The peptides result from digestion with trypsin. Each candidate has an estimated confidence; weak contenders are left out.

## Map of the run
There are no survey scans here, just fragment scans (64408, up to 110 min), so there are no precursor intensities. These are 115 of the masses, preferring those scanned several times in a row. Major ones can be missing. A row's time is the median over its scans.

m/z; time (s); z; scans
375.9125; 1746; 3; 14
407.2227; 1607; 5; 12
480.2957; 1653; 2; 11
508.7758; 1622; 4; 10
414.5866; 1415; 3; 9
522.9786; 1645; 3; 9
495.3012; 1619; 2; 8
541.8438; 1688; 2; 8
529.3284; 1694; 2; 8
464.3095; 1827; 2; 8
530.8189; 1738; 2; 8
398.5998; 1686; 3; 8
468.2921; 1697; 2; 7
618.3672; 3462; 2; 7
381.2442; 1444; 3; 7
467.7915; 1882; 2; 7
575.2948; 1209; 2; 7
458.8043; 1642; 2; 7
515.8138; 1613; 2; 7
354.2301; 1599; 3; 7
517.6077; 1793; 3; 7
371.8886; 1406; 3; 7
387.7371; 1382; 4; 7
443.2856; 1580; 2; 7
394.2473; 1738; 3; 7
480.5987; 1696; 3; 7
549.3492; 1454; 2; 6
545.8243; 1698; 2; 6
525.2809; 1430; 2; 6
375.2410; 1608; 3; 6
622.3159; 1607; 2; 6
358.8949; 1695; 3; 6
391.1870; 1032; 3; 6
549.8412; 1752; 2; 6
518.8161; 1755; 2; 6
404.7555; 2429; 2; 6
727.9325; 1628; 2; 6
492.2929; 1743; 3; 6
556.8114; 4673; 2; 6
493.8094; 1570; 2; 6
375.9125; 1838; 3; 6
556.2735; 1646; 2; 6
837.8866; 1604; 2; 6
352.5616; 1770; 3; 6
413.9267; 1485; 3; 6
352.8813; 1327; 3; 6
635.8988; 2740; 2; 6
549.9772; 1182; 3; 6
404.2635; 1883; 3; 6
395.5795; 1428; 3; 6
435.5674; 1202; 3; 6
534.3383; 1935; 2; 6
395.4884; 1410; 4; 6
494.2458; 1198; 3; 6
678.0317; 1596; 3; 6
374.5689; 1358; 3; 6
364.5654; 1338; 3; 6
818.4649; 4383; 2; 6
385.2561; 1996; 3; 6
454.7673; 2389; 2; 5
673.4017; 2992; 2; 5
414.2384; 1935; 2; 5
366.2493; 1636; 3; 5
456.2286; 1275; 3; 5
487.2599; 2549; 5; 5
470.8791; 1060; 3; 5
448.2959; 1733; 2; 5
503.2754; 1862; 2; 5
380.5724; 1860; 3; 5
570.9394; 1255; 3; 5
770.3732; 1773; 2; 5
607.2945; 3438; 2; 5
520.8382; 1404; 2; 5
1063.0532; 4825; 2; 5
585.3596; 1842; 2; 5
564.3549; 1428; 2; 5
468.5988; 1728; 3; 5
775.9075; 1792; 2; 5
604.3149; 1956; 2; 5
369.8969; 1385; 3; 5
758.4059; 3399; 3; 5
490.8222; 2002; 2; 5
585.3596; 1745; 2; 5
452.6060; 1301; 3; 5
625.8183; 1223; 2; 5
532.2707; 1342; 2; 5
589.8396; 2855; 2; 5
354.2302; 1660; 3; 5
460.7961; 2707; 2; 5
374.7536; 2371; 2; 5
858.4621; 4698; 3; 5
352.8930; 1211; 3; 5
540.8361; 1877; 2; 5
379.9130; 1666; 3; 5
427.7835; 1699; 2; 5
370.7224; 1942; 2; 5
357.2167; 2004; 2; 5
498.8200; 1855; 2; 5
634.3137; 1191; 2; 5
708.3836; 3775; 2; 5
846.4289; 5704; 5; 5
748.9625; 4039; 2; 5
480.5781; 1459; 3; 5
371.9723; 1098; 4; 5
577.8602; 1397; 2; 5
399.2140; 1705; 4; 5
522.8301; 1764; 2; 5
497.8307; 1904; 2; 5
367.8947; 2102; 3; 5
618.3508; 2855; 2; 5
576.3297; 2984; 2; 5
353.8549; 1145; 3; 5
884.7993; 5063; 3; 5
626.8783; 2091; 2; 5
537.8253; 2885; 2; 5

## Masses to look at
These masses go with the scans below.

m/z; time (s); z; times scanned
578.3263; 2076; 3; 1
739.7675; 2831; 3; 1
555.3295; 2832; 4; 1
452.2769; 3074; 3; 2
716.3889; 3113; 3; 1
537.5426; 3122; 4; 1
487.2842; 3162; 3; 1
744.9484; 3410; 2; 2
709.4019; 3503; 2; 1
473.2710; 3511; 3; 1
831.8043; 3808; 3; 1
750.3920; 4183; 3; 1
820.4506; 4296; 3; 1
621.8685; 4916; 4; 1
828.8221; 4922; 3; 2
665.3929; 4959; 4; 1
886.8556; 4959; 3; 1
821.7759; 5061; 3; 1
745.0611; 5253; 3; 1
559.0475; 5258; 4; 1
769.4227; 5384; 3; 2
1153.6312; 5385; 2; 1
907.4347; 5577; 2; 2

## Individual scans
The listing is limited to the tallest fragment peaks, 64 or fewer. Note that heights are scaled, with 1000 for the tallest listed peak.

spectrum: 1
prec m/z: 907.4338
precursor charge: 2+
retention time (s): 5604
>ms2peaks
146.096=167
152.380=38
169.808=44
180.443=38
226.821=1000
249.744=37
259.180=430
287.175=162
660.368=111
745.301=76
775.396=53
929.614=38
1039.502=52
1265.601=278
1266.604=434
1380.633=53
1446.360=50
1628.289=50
Peak annotations: no ion series assigned
Peptide: not identified

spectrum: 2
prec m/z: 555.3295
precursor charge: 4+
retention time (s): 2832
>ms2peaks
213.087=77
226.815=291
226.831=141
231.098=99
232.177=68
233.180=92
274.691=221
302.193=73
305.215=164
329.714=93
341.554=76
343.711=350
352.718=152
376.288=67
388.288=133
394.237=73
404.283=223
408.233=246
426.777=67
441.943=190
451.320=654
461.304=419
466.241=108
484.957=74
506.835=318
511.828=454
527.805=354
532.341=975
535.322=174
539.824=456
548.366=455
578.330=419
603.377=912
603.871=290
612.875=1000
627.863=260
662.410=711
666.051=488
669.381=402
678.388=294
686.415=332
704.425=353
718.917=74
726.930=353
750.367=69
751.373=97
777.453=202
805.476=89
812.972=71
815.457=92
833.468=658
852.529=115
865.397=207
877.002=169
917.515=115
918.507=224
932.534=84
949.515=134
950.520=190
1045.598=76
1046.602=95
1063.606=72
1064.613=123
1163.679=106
Peak annotations: 451.32 y1, 548.37 y2, 274.69 y2++, 426.78 b2++, 527.81 b4++, 578.33 b5++, 627.86 b6++, 678.39 b7++, 669.38 b7-H2O++, 718.92 b8-H2O++, 305.22 intact tag
Peptide: [TMTpro]-K[TMTpro]DSDTVTVQSPK[TMTpro] via the M+1 peak (99%)

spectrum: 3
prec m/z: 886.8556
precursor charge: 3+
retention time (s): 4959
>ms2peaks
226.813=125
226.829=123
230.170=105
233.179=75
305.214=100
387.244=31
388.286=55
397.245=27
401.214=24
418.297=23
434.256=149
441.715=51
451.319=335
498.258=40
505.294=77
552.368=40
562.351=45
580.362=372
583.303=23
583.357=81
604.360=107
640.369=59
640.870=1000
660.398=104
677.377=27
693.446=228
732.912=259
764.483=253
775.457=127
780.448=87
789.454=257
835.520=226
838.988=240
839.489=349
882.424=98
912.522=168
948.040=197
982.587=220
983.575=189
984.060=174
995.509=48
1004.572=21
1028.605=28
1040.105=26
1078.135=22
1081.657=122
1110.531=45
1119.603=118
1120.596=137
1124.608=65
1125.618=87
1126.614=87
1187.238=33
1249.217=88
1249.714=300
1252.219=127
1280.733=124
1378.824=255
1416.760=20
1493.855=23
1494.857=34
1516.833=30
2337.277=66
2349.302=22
Peak annotations: 451.32 y1, 580.36 y2, 693.45 y3, 764.48 y4, 835.52 y5, 982.59 y6, 1081.66 y7, 1378.82 y10, 1493.86 y11, 434.26 b1, 505.29 b2, 604.36 b3, 583.36 b5++, 1280.73 b6, 640.87 b6++, 732.91 b8++, 789.45 b9++, 838.99 b10++, 912.52 b11++, 948.04 b12++, 1040.11 b14++, 562.35 y2-H2O, 780.45 b9-H2O++, 397.25 internal PSIV, 677.38 internal EK[TMTpro]D, 305.21 intact tag, 839.49 b10++ 13C, 1494.86 y11 13C
Peptide: [TMTpro]-EAVEK[TMTpro]DPSIVFAAIEK[TMTpro] (99%)

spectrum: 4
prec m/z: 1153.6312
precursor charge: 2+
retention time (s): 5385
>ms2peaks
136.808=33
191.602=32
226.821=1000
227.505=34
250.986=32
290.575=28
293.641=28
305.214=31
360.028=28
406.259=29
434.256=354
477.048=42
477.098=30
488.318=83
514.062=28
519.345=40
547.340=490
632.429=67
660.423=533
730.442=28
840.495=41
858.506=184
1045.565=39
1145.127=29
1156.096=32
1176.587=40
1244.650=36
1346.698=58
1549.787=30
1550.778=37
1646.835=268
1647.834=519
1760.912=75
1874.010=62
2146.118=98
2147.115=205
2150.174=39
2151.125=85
Peak annotations: 488.32 y4, 730.44 y6, 858.51 y7, 1244.65 y11, 1549.79 y14, 1646.84 y15, 434.26 b1, 547.34 b2, 660.42 b3, 840.50 y7-H2O, 406.26 a1, 519.35 a2, 632.43 a3, 1145.13 prec-NH3++, 305.21 intact tag, 1550.78 y14 13C, 1647.83 y15 13C
Peptide: [TMTpro]-ELLPGFTAEADQLELLSR (90%)

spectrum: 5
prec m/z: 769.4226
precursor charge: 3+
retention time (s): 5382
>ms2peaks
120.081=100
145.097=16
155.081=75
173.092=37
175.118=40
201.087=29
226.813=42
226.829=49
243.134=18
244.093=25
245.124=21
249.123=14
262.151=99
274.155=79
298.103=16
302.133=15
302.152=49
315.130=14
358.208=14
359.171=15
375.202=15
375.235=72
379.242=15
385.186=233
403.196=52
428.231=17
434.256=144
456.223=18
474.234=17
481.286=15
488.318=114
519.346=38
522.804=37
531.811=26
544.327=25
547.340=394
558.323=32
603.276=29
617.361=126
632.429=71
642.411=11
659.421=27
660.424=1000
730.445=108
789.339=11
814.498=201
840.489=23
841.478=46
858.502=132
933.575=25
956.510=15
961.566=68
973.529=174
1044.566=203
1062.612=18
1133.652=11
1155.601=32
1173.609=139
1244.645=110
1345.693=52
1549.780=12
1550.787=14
The same neutral mass as scan 4, at another charge and at about the same time. The peaks in common include scan 4's b1, b2, b3, y4, y6, y7, y11 and y14.
Peak annotations: 175.12 y1, 262.15 y2, 375.24 y3, 488.32 y4, 617.36 y5, 730.45 y6, 858.50 y7, 973.53 y8, 1044.57 y9, 1173.61 y10, 1244.65 y11, 1345.69 y12, 1549.78 y14, 434.26 b1, 547.34 b2, 660.42 b3, 814.50 b5, 961.57 b6, 1062.61 b7, 1133.65 b8, 245.12 y2-NH3, 358.21 y3-NH3, 840.49 y7-H2O, 841.48 y7-NH3, 956.51 y8-NH3, 1155.60 y10-H2O, 642.41 b3-H2O, 519.35 a2, 632.43 a3, 933.58 a6, 145.10 internal TA-CO, 155.08 internal PG, 173.09 internal TA, 201.09 internal AE, 243.13 internal LE, 244.09 internal DQ, 249.12 internal FT, 302.13 internal TAE, 302.15 internal PGF, 315.13 internal ADQ, 403.20 internal PGFT, 474.23 internal PGFTA, 603.28 internal PGFTAE, 120.08 imm(F), 1550.79 y14 13C
Peptide: [TMTpro]-ELLPGFTAEADQLELLSR (99%)

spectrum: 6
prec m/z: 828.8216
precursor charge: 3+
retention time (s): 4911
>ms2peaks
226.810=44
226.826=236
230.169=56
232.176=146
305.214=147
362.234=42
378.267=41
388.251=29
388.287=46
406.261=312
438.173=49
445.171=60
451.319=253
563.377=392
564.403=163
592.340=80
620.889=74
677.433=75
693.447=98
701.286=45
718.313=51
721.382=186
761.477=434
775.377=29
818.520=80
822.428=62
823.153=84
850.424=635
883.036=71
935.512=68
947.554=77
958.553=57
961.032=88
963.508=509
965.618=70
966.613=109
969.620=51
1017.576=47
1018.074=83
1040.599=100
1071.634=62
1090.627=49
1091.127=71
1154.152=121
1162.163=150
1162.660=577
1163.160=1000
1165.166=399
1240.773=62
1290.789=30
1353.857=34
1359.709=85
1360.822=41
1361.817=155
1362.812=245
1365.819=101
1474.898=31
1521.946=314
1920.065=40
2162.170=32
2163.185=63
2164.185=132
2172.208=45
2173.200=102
Peak annotations: 451.32 y1, 564.40 y2, 693.45 y3, 563.38 y4++, 1240.77 y5, 620.89 y5++, 1353.86 y6, 677.43 y6++, 1521.95 y8, 761.48 y8++, 406.26 b1, 592.34 b2, 721.38 b3, 850.42 b4, 963.51 b5, 1359.71 b9, 961.03 b11++, 1017.58 b12++, 378.27 a1, 822.43 a4, 935.51 a5, 445.17 internal WEE, 958.55 internal PALDK[TMTpro]E, 305.21 intact tag, 1018.07 b12++ 13C
Peptide: [TMTpro]-TWEEIPALDK[TMTpro]ELK[TMTpro] (99%)

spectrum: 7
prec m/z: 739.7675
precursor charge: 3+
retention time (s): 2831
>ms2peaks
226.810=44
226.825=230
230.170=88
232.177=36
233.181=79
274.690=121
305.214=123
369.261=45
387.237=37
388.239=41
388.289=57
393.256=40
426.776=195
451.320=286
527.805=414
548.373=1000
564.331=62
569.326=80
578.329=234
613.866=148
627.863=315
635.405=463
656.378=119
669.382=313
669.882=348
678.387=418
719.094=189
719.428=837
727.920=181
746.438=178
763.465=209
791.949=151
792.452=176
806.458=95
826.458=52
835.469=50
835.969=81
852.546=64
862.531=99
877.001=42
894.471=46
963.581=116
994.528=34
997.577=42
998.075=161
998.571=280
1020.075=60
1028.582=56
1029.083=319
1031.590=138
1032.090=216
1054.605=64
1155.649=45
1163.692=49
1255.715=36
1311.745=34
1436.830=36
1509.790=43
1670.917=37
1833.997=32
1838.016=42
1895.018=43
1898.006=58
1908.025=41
Peak annotations: 451.32 y1, 548.37 y2, 274.69 y2++, 635.41 y3, 763.47 y4, 862.53 y5, 963.58 y6, 1163.69 y8, 369.26 b1++, 852.55 b2, 426.78 b2++, 1054.61 b4, 527.81 b4++, 1155.65 b5, 578.33 b5++, 627.86 b6++, 678.39 b7++, 727.92 b8++, 791.95 b9++, 835.47 b10++, 746.44 y4-NH3, 569.33 b5-H2O++, 669.38 b7-H2O++, 1436.83 b8-H2O, 826.46 b10-H2O++, 305.21 intact tag, 669.88 b7-H2O++ 13C, 792.45 b9++ 13C, 835.97 b10++ 13C
Peptide: [TMTpro]-K[TMTpro]DSDTVTVQSPK[TMTpro] (99%)

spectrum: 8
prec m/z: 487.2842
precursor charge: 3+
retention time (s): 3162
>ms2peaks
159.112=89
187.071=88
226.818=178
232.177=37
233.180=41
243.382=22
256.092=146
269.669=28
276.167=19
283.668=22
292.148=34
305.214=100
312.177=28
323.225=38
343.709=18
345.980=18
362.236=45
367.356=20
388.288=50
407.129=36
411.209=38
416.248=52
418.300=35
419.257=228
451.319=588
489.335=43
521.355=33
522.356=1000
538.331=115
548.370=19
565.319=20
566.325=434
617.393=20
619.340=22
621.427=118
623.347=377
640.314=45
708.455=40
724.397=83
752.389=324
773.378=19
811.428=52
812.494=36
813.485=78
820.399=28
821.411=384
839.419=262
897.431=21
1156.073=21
Peak annotations: 451.32 y1, 522.36 y2, 621.43 y3, 708.46 y4, 362.24 b1, 419.26 b2, 566.33 b3, 623.35 b4, 752.39 b5, 839.42 b6, 821.41 b6-H2O, 538.33 a3, 724.40 a5, 811.43 a6, 187.07 internal GE, 305.21 intact tag
Peptide: [TMTpro]-GGFGESVAK[TMTpro] (99%)

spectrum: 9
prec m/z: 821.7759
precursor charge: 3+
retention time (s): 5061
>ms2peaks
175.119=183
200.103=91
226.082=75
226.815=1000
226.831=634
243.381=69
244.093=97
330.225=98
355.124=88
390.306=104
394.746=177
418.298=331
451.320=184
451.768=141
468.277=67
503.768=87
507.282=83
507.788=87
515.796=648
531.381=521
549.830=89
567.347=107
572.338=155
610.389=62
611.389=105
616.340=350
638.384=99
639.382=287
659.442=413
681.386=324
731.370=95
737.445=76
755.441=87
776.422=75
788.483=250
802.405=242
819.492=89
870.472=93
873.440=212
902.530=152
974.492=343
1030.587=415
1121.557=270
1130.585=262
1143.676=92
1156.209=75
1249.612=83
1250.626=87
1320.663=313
Peak annotations: 175.12 y1, 616.34 y6, 731.37 y7, 802.41 y8, 873.44 y9, 974.49 y10, 1121.56 y11, 1249.61 y12, 1320.66 y13, 418.30 b1, 531.38 b2, 659.44 b3, 788.48 b4, 902.53 b5, 1030.59 b6, 1143.68 b7, 390.31 a1, 200.10 internal AQ, 226.08 internal EN-H2O, 244.09 internal EN, 1250.63 y12 13C
Peptide: [TMTpro]-LLQENQIAQFTAADALAADR (99%)

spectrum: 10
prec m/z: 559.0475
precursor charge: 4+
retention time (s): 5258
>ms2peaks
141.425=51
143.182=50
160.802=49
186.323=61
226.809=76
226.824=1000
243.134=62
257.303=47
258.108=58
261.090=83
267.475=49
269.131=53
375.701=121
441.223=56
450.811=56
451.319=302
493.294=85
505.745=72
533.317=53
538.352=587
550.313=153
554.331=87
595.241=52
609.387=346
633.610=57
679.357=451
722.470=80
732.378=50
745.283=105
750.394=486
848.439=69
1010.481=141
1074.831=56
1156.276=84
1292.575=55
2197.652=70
Peak annotations: 451.32 y1, 538.35 y2, 609.39 y3, 722.47 y4, 493.29 b2, 550.31 b3, 679.36 b4, 750.39 b5, 1010.48 b7, 732.38 b5-H2O, 243.13 internal EL, 258.11 internal EQ, 261.09 internal ME
Peptide: [TMTpro]-STGEAMELMEQLASK[TMTpro] (99%)

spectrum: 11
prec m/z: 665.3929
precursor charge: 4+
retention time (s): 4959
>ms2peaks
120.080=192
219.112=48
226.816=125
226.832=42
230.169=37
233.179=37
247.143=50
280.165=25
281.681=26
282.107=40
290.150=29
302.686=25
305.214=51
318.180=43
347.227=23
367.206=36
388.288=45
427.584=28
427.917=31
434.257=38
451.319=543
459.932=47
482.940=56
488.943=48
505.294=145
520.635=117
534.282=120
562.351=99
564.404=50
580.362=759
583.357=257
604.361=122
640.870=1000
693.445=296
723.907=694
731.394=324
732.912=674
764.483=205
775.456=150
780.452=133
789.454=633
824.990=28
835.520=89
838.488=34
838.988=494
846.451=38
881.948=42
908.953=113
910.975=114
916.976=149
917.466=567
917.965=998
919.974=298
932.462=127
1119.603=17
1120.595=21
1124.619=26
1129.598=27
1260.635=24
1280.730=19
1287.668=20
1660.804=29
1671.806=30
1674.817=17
Same neutral mass as scan 3, at another charge and at about the same time. Recurring here: scan 3's b8++, b9++, b10++, y1, y2, y3, y4 and y5.
Peak annotations: 451.32 y1, 580.36 y2, 693.45 y3, 347.23 y3++, 764.48 y4, 835.52 y5, 434.26 b1, 505.29 b2, 604.36 b3, 583.36 b5++, 1280.73 b6, 640.87 b6++, 732.91 b8++, 789.45 b9++, 838.99 b10++, 562.35 y2-H2O, 281.68 y2-H2O++, 723.91 b8-H2O++, 780.45 b9-H2O++, 219.11 internal FA, 247.14 internal VF, 290.15 internal FAA, 318.18 internal VFA, 120.08 imm(F), 305.21 intact tag
Peptide: [TMTpro]-EAVEK[TMTpro]DPSIVFAAIEK[TMTpro] (99%)

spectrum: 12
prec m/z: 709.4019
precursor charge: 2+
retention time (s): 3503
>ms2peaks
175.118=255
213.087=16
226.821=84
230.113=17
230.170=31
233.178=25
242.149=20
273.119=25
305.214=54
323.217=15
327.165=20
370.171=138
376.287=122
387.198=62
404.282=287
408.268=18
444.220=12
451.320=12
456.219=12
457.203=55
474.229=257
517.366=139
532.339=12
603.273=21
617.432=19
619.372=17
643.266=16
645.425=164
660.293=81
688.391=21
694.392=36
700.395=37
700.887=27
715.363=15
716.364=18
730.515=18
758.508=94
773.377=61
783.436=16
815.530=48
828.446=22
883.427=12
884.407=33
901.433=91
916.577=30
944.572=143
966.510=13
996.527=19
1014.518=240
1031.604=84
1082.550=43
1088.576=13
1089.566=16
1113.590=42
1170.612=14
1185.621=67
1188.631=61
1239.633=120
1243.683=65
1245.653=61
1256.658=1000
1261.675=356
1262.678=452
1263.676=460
Peak annotations: 175.12 y1, 387.20 y3, 474.23 y4, 603.27 y5, 660.29 y6, 773.38 y7, 901.43 y8, 1014.52 y9, 404.28 b1, 517.37 b2, 645.43 b3, 758.51 b4, 815.53 b5, 944.57 b6, 1031.60 b7, 1243.68 b9, 273.12 y2-NH3, 370.17 y3-NH3, 456.22 y4-H2O, 457.20 y4-NH3, 643.27 y6-NH3, 883.43 y8-H2O, 884.41 y8-NH3, 376.29 a1, 617.43 a3, 730.52 a4, 916.58 a6, 700.40 prec-H2O++, 700.89 prec-NH3++, 213.09 internal PD, 242.15 internal IQ, 305.21 intact tag
Peptide: [TMTpro]-VIQLGESPDR (99%)
Likely co-fragmented peptide: [TMTpro]-AGVSYVDYHIQFHQR/3 at m/z 708.70, with 532.34 b3, 619.37 b4, 715.36 y5, 828.45 y6, 996.53 b7

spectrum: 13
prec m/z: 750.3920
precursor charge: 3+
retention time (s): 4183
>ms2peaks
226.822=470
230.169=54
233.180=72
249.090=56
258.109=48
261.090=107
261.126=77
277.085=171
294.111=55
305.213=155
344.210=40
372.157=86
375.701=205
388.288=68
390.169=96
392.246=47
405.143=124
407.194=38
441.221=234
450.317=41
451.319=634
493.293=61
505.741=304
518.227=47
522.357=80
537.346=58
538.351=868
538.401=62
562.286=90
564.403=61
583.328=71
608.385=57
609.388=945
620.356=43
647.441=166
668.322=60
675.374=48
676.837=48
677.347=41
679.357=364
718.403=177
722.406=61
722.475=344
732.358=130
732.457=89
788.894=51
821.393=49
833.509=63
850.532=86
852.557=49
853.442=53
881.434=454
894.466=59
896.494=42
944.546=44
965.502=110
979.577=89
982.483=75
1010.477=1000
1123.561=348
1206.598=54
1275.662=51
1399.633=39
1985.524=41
Against scan 10, the neutral mass is about 15.99 Da heavier. The peaks in common include scan 10's b2, b4, b7, y1, y2, y3 and y4.
Peak annotations: 451.32 y1, 538.35 y2, 609.39 y3, 722.48 y4, 850.53 y5, 979.58 y6, 392.25 b1, 493.29 b2, 679.36 b4, 881.43 b6, 1010.48 b7, 1123.56 b8, 1399.63 b10, 833.51 y5-NH3, 1206.60 b9-CH4SO, 853.44 a6, 982.48 a7, 249.09 internal M[Oxidation]E-CO, 258.11 internal EQ, 261.09 internal ME, 261.13 internal LM[Oxidation], 277.09 internal M[Oxidation]E, 372.16 internal ELM[Oxidation]-H2O, 390.17 internal ELM[Oxidation], 405.14 internal M[Oxidation]EQ, 518.23 internal LM[Oxidation]EQ, 305.21 intact tag
Peptide: [TMTpro]-STGEAMELM[Oxidation]EQLASK[TMTpro] (99%)

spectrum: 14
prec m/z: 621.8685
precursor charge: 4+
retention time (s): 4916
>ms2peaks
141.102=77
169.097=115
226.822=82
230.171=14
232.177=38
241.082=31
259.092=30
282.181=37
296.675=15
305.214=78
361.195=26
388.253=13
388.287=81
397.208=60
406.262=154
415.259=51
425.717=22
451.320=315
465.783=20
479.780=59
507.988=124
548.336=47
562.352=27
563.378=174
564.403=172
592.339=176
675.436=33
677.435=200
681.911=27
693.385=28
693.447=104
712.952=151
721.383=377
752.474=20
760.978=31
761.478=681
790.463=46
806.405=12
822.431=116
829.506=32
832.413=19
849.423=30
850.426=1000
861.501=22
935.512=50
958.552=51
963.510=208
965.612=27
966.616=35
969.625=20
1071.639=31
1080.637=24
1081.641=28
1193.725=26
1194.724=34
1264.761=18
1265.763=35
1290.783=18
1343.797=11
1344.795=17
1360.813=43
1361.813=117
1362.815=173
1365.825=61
Same neutral mass as scan 6, in a different charge state and at about the same time. Recurring here: scan 6's b4, b5, y1, y2, y3, y4++, y6++ and y8++.
Peak annotations: 451.32 y1, 564.40 y2, 693.45 y3, 563.38 y4++, 677.44 y6++, 712.95 y7++, 761.48 y8++, 507.99 y8+++, 406.26 b1, 592.34 b2, 721.38 b3, 850.43 b4, 963.51 b5, 675.44 y3-H2O, 752.47 y8-H2O++, 832.41 b4-H2O, 693.39 a3, 822.43 a4, 935.51 a5, 141.10 internal PA-CO, 169.10 internal PA, 241.08 internal EE-H2O, 259.09 internal EE, 282.18 internal IPA, 397.21 internal PALD, 548.34 internal DK[TMTpro], 562.35 internal K[TMTpro]E, 790.46 internal LDK[TMTpro]E, 829.51 internal PALDK[TMTpro], 958.55 internal PALDK[TMTpro]E, 305.21 intact tag
Peptide: [TMTpro]-TWEEIPALDK[TMTpro]ELK[TMTpro] (99%)

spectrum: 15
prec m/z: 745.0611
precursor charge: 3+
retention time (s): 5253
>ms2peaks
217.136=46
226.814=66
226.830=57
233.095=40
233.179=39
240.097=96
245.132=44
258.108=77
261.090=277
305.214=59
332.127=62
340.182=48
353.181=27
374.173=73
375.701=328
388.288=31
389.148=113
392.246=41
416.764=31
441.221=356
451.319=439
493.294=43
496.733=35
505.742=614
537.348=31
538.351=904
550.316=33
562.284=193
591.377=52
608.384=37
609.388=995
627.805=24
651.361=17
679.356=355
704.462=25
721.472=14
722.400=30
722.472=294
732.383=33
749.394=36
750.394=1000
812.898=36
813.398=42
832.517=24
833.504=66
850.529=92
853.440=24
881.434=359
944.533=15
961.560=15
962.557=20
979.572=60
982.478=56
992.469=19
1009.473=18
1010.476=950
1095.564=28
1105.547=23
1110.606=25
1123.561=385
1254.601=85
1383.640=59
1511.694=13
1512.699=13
The same neutral mass as scan 10, in a different charge state and at about the same time. The peaks in common include that scan's b3, b4, b5, b7, y1, y2, y3 and y4.
Peak annotations: 451.32 y1, 538.35 y2, 609.39 y3, 722.47 y4, 850.53 y5, 979.57 y6, 1110.61 y7, 392.25 b1, 493.29 b2, 550.32 b3, 679.36 b4, 750.39 b5, 881.43 b6, 1010.48 b7, 1123.56 b8, 1254.60 b9, 1383.64 b10, 1511.69 b11, 591.38 y3-H2O, 704.46 y4-H2O, 832.52 y5-H2O, 833.50 y5-NH3, 416.76 y5-H2O++, 961.56 y6-H2O, 732.38 b5-H2O, 992.47 b7-H2O, 1105.55 b8-H2O, 651.36 a4, 722.40 a5, 853.44 a6, 982.48 a7, 1095.56 a8, 217.14 internal LM-CO, 233.10 internal ME-CO, 240.10 internal EQ-H2O, 245.13 internal LM, 258.11 internal EQ, 261.09 internal ME, 332.13 internal EAM, 374.17 internal MEL, 389.15 internal MEQ, 305.21 intact tag, 1512.70 b11 13C
Peptide: [TMTpro]-STGEAMELMEQLASK[TMTpro] (99%)

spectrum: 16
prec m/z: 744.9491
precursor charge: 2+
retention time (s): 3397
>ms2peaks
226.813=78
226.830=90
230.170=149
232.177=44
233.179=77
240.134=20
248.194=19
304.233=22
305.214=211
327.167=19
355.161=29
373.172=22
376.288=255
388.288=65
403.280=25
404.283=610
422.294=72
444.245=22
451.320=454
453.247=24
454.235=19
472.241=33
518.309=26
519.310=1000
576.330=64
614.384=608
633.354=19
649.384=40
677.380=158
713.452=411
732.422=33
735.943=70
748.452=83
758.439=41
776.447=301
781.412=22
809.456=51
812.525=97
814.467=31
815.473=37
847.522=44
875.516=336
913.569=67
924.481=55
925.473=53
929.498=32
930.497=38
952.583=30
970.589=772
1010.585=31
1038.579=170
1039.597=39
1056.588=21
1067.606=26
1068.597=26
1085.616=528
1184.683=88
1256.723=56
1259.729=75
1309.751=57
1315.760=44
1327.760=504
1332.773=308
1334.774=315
Peak annotations: 451.32 y1, 614.38 y2, 713.45 y3, 812.53 y4, 913.57 y5, 970.59 y6, 1085.62 y7, 404.28 b1, 519.31 b2, 576.33 b3, 677.38 b4, 776.45 b5, 875.52 b6, 1038.58 b7, 952.58 y6-H2O, 1067.61 y7-H2O, 1068.60 y7-NH3, 758.44 b5-H2O, 376.29 a1, 649.38 a4, 748.45 a5, 847.52 a6, 1010.59 a7, 735.94 prec-H2O++, 373.17 internal N[Deamidated]GTV, 305.21 intact tag
Peptide: [TMTpro]-VN[Deamidated]GTVVYK[TMTpro] (99%)

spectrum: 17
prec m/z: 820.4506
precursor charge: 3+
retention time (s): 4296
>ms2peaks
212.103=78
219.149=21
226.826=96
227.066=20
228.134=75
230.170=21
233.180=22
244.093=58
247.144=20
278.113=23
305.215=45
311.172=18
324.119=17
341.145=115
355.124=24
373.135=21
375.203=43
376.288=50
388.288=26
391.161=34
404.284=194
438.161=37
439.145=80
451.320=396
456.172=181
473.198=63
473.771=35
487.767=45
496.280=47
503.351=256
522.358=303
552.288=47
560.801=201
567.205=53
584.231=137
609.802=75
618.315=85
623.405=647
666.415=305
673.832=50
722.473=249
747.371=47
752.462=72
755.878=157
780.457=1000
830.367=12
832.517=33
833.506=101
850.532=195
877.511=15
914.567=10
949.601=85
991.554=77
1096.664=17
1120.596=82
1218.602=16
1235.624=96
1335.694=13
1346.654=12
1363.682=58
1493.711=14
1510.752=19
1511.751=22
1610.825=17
Peak annotations: 451.32 y1, 522.36 y2, 623.41 y3, 722.47 y4, 850.53 y5, 949.60 y6, 1096.66 y7, 404.28 b1, 503.35 b2, 666.42 b3, 780.46 b4, 877.51 b5, 991.55 b6, 1120.60 b7, 1235.62 b8, 1363.68 b9, 1510.75 b10, 832.52 y5-H2O, 833.51 y5-NH3, 1218.60 b8-NH3, 1346.65 b9-NH3, 1493.71 b10-NH3, 376.29 a1, 752.46 a4, 1335.69 a9, 212.10 internal NP, 219.15 internal FV-CO, 228.13 internal VQ, 244.09 internal NE, 247.14 internal FV, 278.11 internal YN, 341.15 internal PNE, 355.12 internal EDQ-H2O, 373.14 internal EDQ, 375.20 internal QFV, 391.16 internal DQF, 456.17 internal PNED, 584.23 internal PNEDQ, 305.22 intact tag, 1511.75 b10 13C
Peptide: [TMTpro]-VVYNPNEDQFVQVTAK[TMTpro] (99%)

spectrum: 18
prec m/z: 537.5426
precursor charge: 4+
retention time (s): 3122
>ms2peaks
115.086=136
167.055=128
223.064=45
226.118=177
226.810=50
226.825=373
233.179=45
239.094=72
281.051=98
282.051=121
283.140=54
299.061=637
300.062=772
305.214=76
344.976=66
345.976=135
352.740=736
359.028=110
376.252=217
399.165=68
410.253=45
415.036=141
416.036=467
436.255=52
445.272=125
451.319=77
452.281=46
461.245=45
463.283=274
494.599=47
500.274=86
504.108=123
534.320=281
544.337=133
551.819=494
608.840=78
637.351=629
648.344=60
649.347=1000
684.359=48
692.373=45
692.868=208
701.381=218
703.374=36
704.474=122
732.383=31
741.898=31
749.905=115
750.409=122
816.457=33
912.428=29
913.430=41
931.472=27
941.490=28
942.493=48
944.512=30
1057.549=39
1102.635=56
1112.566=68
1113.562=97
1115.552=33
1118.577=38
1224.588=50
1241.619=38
Peak annotations: 704.47 y3, 352.74 y3++, 410.25 y4++, 1102.64 y6, 551.82 y6++, 608.84 y7++, 637.35 y8++, 701.38 y9++, 749.91 y10++, 500.27 y10+++, 376.25 b1, 463.28 b2, 534.32 b3, 649.35 b4, 931.47 b7, 692.37 y9-H2O++, 692.87 y9-NH3++, 445.27 b2-H2O, 226.12 internal PQ, 283.14 internal PQG, 399.17 internal PWD, 305.21 intact tag, 750.41 y10++ 13C
Peptide: [TMTpro]-ASADPQGNPWDPK[TMTpro]R (99%)

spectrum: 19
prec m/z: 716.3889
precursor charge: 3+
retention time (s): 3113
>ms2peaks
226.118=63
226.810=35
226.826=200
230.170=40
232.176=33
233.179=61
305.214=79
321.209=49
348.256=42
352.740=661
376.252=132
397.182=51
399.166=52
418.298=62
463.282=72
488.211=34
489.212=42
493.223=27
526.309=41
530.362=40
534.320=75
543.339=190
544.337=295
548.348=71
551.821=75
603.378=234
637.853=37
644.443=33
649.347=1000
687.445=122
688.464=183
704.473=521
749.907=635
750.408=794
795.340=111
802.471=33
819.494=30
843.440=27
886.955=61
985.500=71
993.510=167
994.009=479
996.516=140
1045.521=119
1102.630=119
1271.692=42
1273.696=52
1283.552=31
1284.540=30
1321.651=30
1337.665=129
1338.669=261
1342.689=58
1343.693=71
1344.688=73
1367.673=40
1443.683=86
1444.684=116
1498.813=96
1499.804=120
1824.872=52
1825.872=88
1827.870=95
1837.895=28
Same neutral mass as scan 18, at another charge and at about the same time. Shared peaks include scan 18's b2, b3, b4, y3, y3++, y6, y6++ and y10++.
Peak annotations: 704.47 y3, 352.74 y3++, 819.49 y4, 1102.63 y6, 551.82 y6++, 1273.70 y8, 1498.81 y10, 749.91 y10++, 376.25 b1, 463.28 b2, 534.32 b3, 649.35 b4, 1045.52 b8, 1443.68 b11, 687.45 y3-NH3, 802.47 y4-NH3, 348.26 a1, 226.12 internal PQ, 397.18 internal PQGN, 399.17 internal PWD, 530.36 internal PK[TMTpro], 305.21 intact tag, 750.41 y10++ 13C, 1444.68 b11 13C
Peptide: [TMTpro]-ASADPQGNPWDPK[TMTpro]R (99%)

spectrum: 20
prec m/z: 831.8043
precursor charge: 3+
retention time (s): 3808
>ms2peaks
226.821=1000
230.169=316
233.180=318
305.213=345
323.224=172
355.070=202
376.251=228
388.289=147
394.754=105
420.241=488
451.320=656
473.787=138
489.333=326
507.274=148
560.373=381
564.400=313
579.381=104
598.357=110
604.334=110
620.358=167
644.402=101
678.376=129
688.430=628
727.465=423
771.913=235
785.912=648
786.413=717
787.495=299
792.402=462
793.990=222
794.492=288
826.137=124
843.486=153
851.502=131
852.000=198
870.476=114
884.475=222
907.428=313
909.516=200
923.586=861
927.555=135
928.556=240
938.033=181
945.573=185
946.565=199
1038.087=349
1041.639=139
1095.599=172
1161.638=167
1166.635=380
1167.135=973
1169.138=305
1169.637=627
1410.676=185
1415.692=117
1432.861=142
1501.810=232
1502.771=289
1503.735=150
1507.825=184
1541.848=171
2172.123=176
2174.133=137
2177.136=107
Peak annotations: 451.32 y1, 564.40 y2, 727.47 y3, 923.59 y5, 793.99 y9++, 851.50 y10++, 420.24 b1, 507.27 b2, 620.36 b3, 792.40 b5, 907.43 b6, 785.91 b10++, 826.14 prec-NH3+++, 305.21 intact tag, 786.41 b10++ 13C, 794.49 y9++ 13C, 852.00 y10++ 13C
Peptide: [TMTpro]-DSLGN[Deamidated]DSSGK[TMTpro]PVYLK[TMTpro] (98%)

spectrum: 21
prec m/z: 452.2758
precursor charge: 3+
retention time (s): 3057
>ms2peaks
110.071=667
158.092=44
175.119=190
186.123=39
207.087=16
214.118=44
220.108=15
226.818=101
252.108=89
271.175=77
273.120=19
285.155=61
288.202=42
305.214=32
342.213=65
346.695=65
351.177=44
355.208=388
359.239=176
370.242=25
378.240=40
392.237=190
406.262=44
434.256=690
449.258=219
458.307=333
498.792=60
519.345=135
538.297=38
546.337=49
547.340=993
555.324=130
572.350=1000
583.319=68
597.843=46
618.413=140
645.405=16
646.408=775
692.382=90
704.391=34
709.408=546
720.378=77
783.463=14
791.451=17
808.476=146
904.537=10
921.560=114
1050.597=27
Peak annotations: 175.12 y1, 288.20 y2, 359.24 y3, 458.31 y4, 572.35 y5, 709.41 y6, 355.21 y6++, 808.48 y7, 921.56 y8, 434.26 b1, 547.34 b2, 646.41 b3, 783.46 b4, 392.24 b4++, 449.26 b5++, 498.79 b6++, 158.09 y1-NH3, 271.18 y2-NH3, 342.21 y3-NH3, 555.32 y5-NH3, 692.38 y6-NH3, 346.70 y6-NH3++, 791.45 y7-NH3, 904.54 y8-NH3, 1050.60 b7-NH3, 406.26 a1, 519.35 a2, 618.41 a3, 186.12 internal NV-CO, 214.12 internal NV, 252.11 internal HN, 285.16 internal NVA, 351.18 internal VHN, 110.07 imm(H), 305.21 intact tag
Peptide: [TMTpro]-ELVHNVALR (99%)

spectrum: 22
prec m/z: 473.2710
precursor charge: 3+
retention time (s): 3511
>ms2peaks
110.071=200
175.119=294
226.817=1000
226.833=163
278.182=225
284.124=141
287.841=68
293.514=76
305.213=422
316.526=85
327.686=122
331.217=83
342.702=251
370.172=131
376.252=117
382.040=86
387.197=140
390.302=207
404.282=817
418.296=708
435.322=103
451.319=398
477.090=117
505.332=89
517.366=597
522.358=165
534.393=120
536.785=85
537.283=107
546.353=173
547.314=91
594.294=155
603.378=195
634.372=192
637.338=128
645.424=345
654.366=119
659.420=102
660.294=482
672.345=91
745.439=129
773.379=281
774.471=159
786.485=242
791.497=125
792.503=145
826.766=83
The same neutral mass as scan 12, in a different charge state and at about the same time. Recurring here: scan 12's b1, b2, b3, y1, y3, y6 and y7.
Peak annotations: 175.12 y1, 387.20 y3, 660.29 y6, 773.38 y7, 404.28 b1, 517.37 b2, 645.42 b3, 370.17 y3-NH3, 305.21 intact tag
Peptide: [TMTpro]-VIQLGESPDR (99%)

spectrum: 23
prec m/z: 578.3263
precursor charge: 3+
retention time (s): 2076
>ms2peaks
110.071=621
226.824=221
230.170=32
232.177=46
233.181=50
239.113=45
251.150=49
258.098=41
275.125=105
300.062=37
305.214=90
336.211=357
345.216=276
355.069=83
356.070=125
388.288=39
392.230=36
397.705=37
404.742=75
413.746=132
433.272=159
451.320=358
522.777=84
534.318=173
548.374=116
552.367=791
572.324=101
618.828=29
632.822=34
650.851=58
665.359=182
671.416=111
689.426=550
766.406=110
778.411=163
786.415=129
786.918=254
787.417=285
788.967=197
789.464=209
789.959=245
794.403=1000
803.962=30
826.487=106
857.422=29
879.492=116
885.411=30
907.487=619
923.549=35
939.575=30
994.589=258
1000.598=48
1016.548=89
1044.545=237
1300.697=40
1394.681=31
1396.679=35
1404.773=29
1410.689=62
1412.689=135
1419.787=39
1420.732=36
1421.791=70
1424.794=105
Peak annotations: 451.32 y1, 552.37 y2, 689.43 y3, 345.22 y3++, 826.49 y4, 413.75 y4++, 939.58 y5, 1300.70 y8, 650.85 y8++, 433.27 b1, 534.32 b2, 665.36 b3, 794.40 b4, 907.49 b5, 1044.55 b6, 522.78 b6++, 671.42 y3-H2O, 336.21 y3-H2O++, 404.74 y4-H2O++, 632.82 b8-H2O++, 766.41 a4, 879.49 a5, 1016.55 a6, 572.32 prec-H2O+++, 239.11 internal HT, 251.15 internal IH, 275.13 internal HH, 110.07 imm(H), 305.21 intact tag
Peptide: [TMTpro]-QTMEIHHTK[TMTpro] (99%)

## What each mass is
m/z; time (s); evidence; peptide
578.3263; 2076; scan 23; [TMTpro]-QTMEIHHTK[TMTpro]
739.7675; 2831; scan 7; [TMTpro]-K[TMTpro]DSDTVTVQSPK[TMTpro]
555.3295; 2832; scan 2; [TMTpro]-K[TMTpro]DSDTVTVQSPK[TMTpro] via the M+1 peak
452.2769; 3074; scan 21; [TMTpro]-ELVHNVALR
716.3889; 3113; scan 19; [TMTpro]-ASADPQGNPWDPK[TMTpro]R
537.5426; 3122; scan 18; [TMTpro]-ASADPQGNPWDPK[TMTpro]R
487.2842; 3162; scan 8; [TMTpro]-GGFGESVAK[TMTpro]
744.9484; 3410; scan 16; [TMTpro]-VN[Deamidated]GTVVYK[TMTpro]
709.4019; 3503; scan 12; [TMTpro]-VIQLGESPDR
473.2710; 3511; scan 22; [TMTpro]-VIQLGESPDR
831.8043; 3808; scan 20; [TMTpro]-DSLGN[Deamidated]DSSGK[TMTpro]PVYLK[TMTpro]
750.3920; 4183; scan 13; [TMTpro]-STGEAMELM[Oxidation]EQLASK[TMTpro]
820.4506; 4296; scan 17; [TMTpro]-VVYNPNEDQFVQVTAK[TMTpro]
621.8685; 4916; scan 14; [TMTpro]-TWEEIPALDK[TMTpro]ELK[TMTpro]
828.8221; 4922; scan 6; [TMTpro]-TWEEIPALDK[TMTpro]ELK[TMTpro]
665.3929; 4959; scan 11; [TMTpro]-EAVEK[TMTpro]DPSIVFAAIEK[TMTpro]
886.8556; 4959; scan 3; [TMTpro]-EAVEK[TMTpro]DPSIVFAAIEK[TMTpro]
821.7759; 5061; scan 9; [TMTpro]-LLQENQIAQFTAADALAADR
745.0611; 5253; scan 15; [TMTpro]-STGEAMELMEQLASK[TMTpro]
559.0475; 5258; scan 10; [TMTpro]-STGEAMELMEQLASK[TMTpro]
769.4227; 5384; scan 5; [TMTpro]-ELLPGFTAEADQLELLSR
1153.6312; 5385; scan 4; [TMTpro]-ELLPGFTAEADQLELLSR
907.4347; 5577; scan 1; unlabelled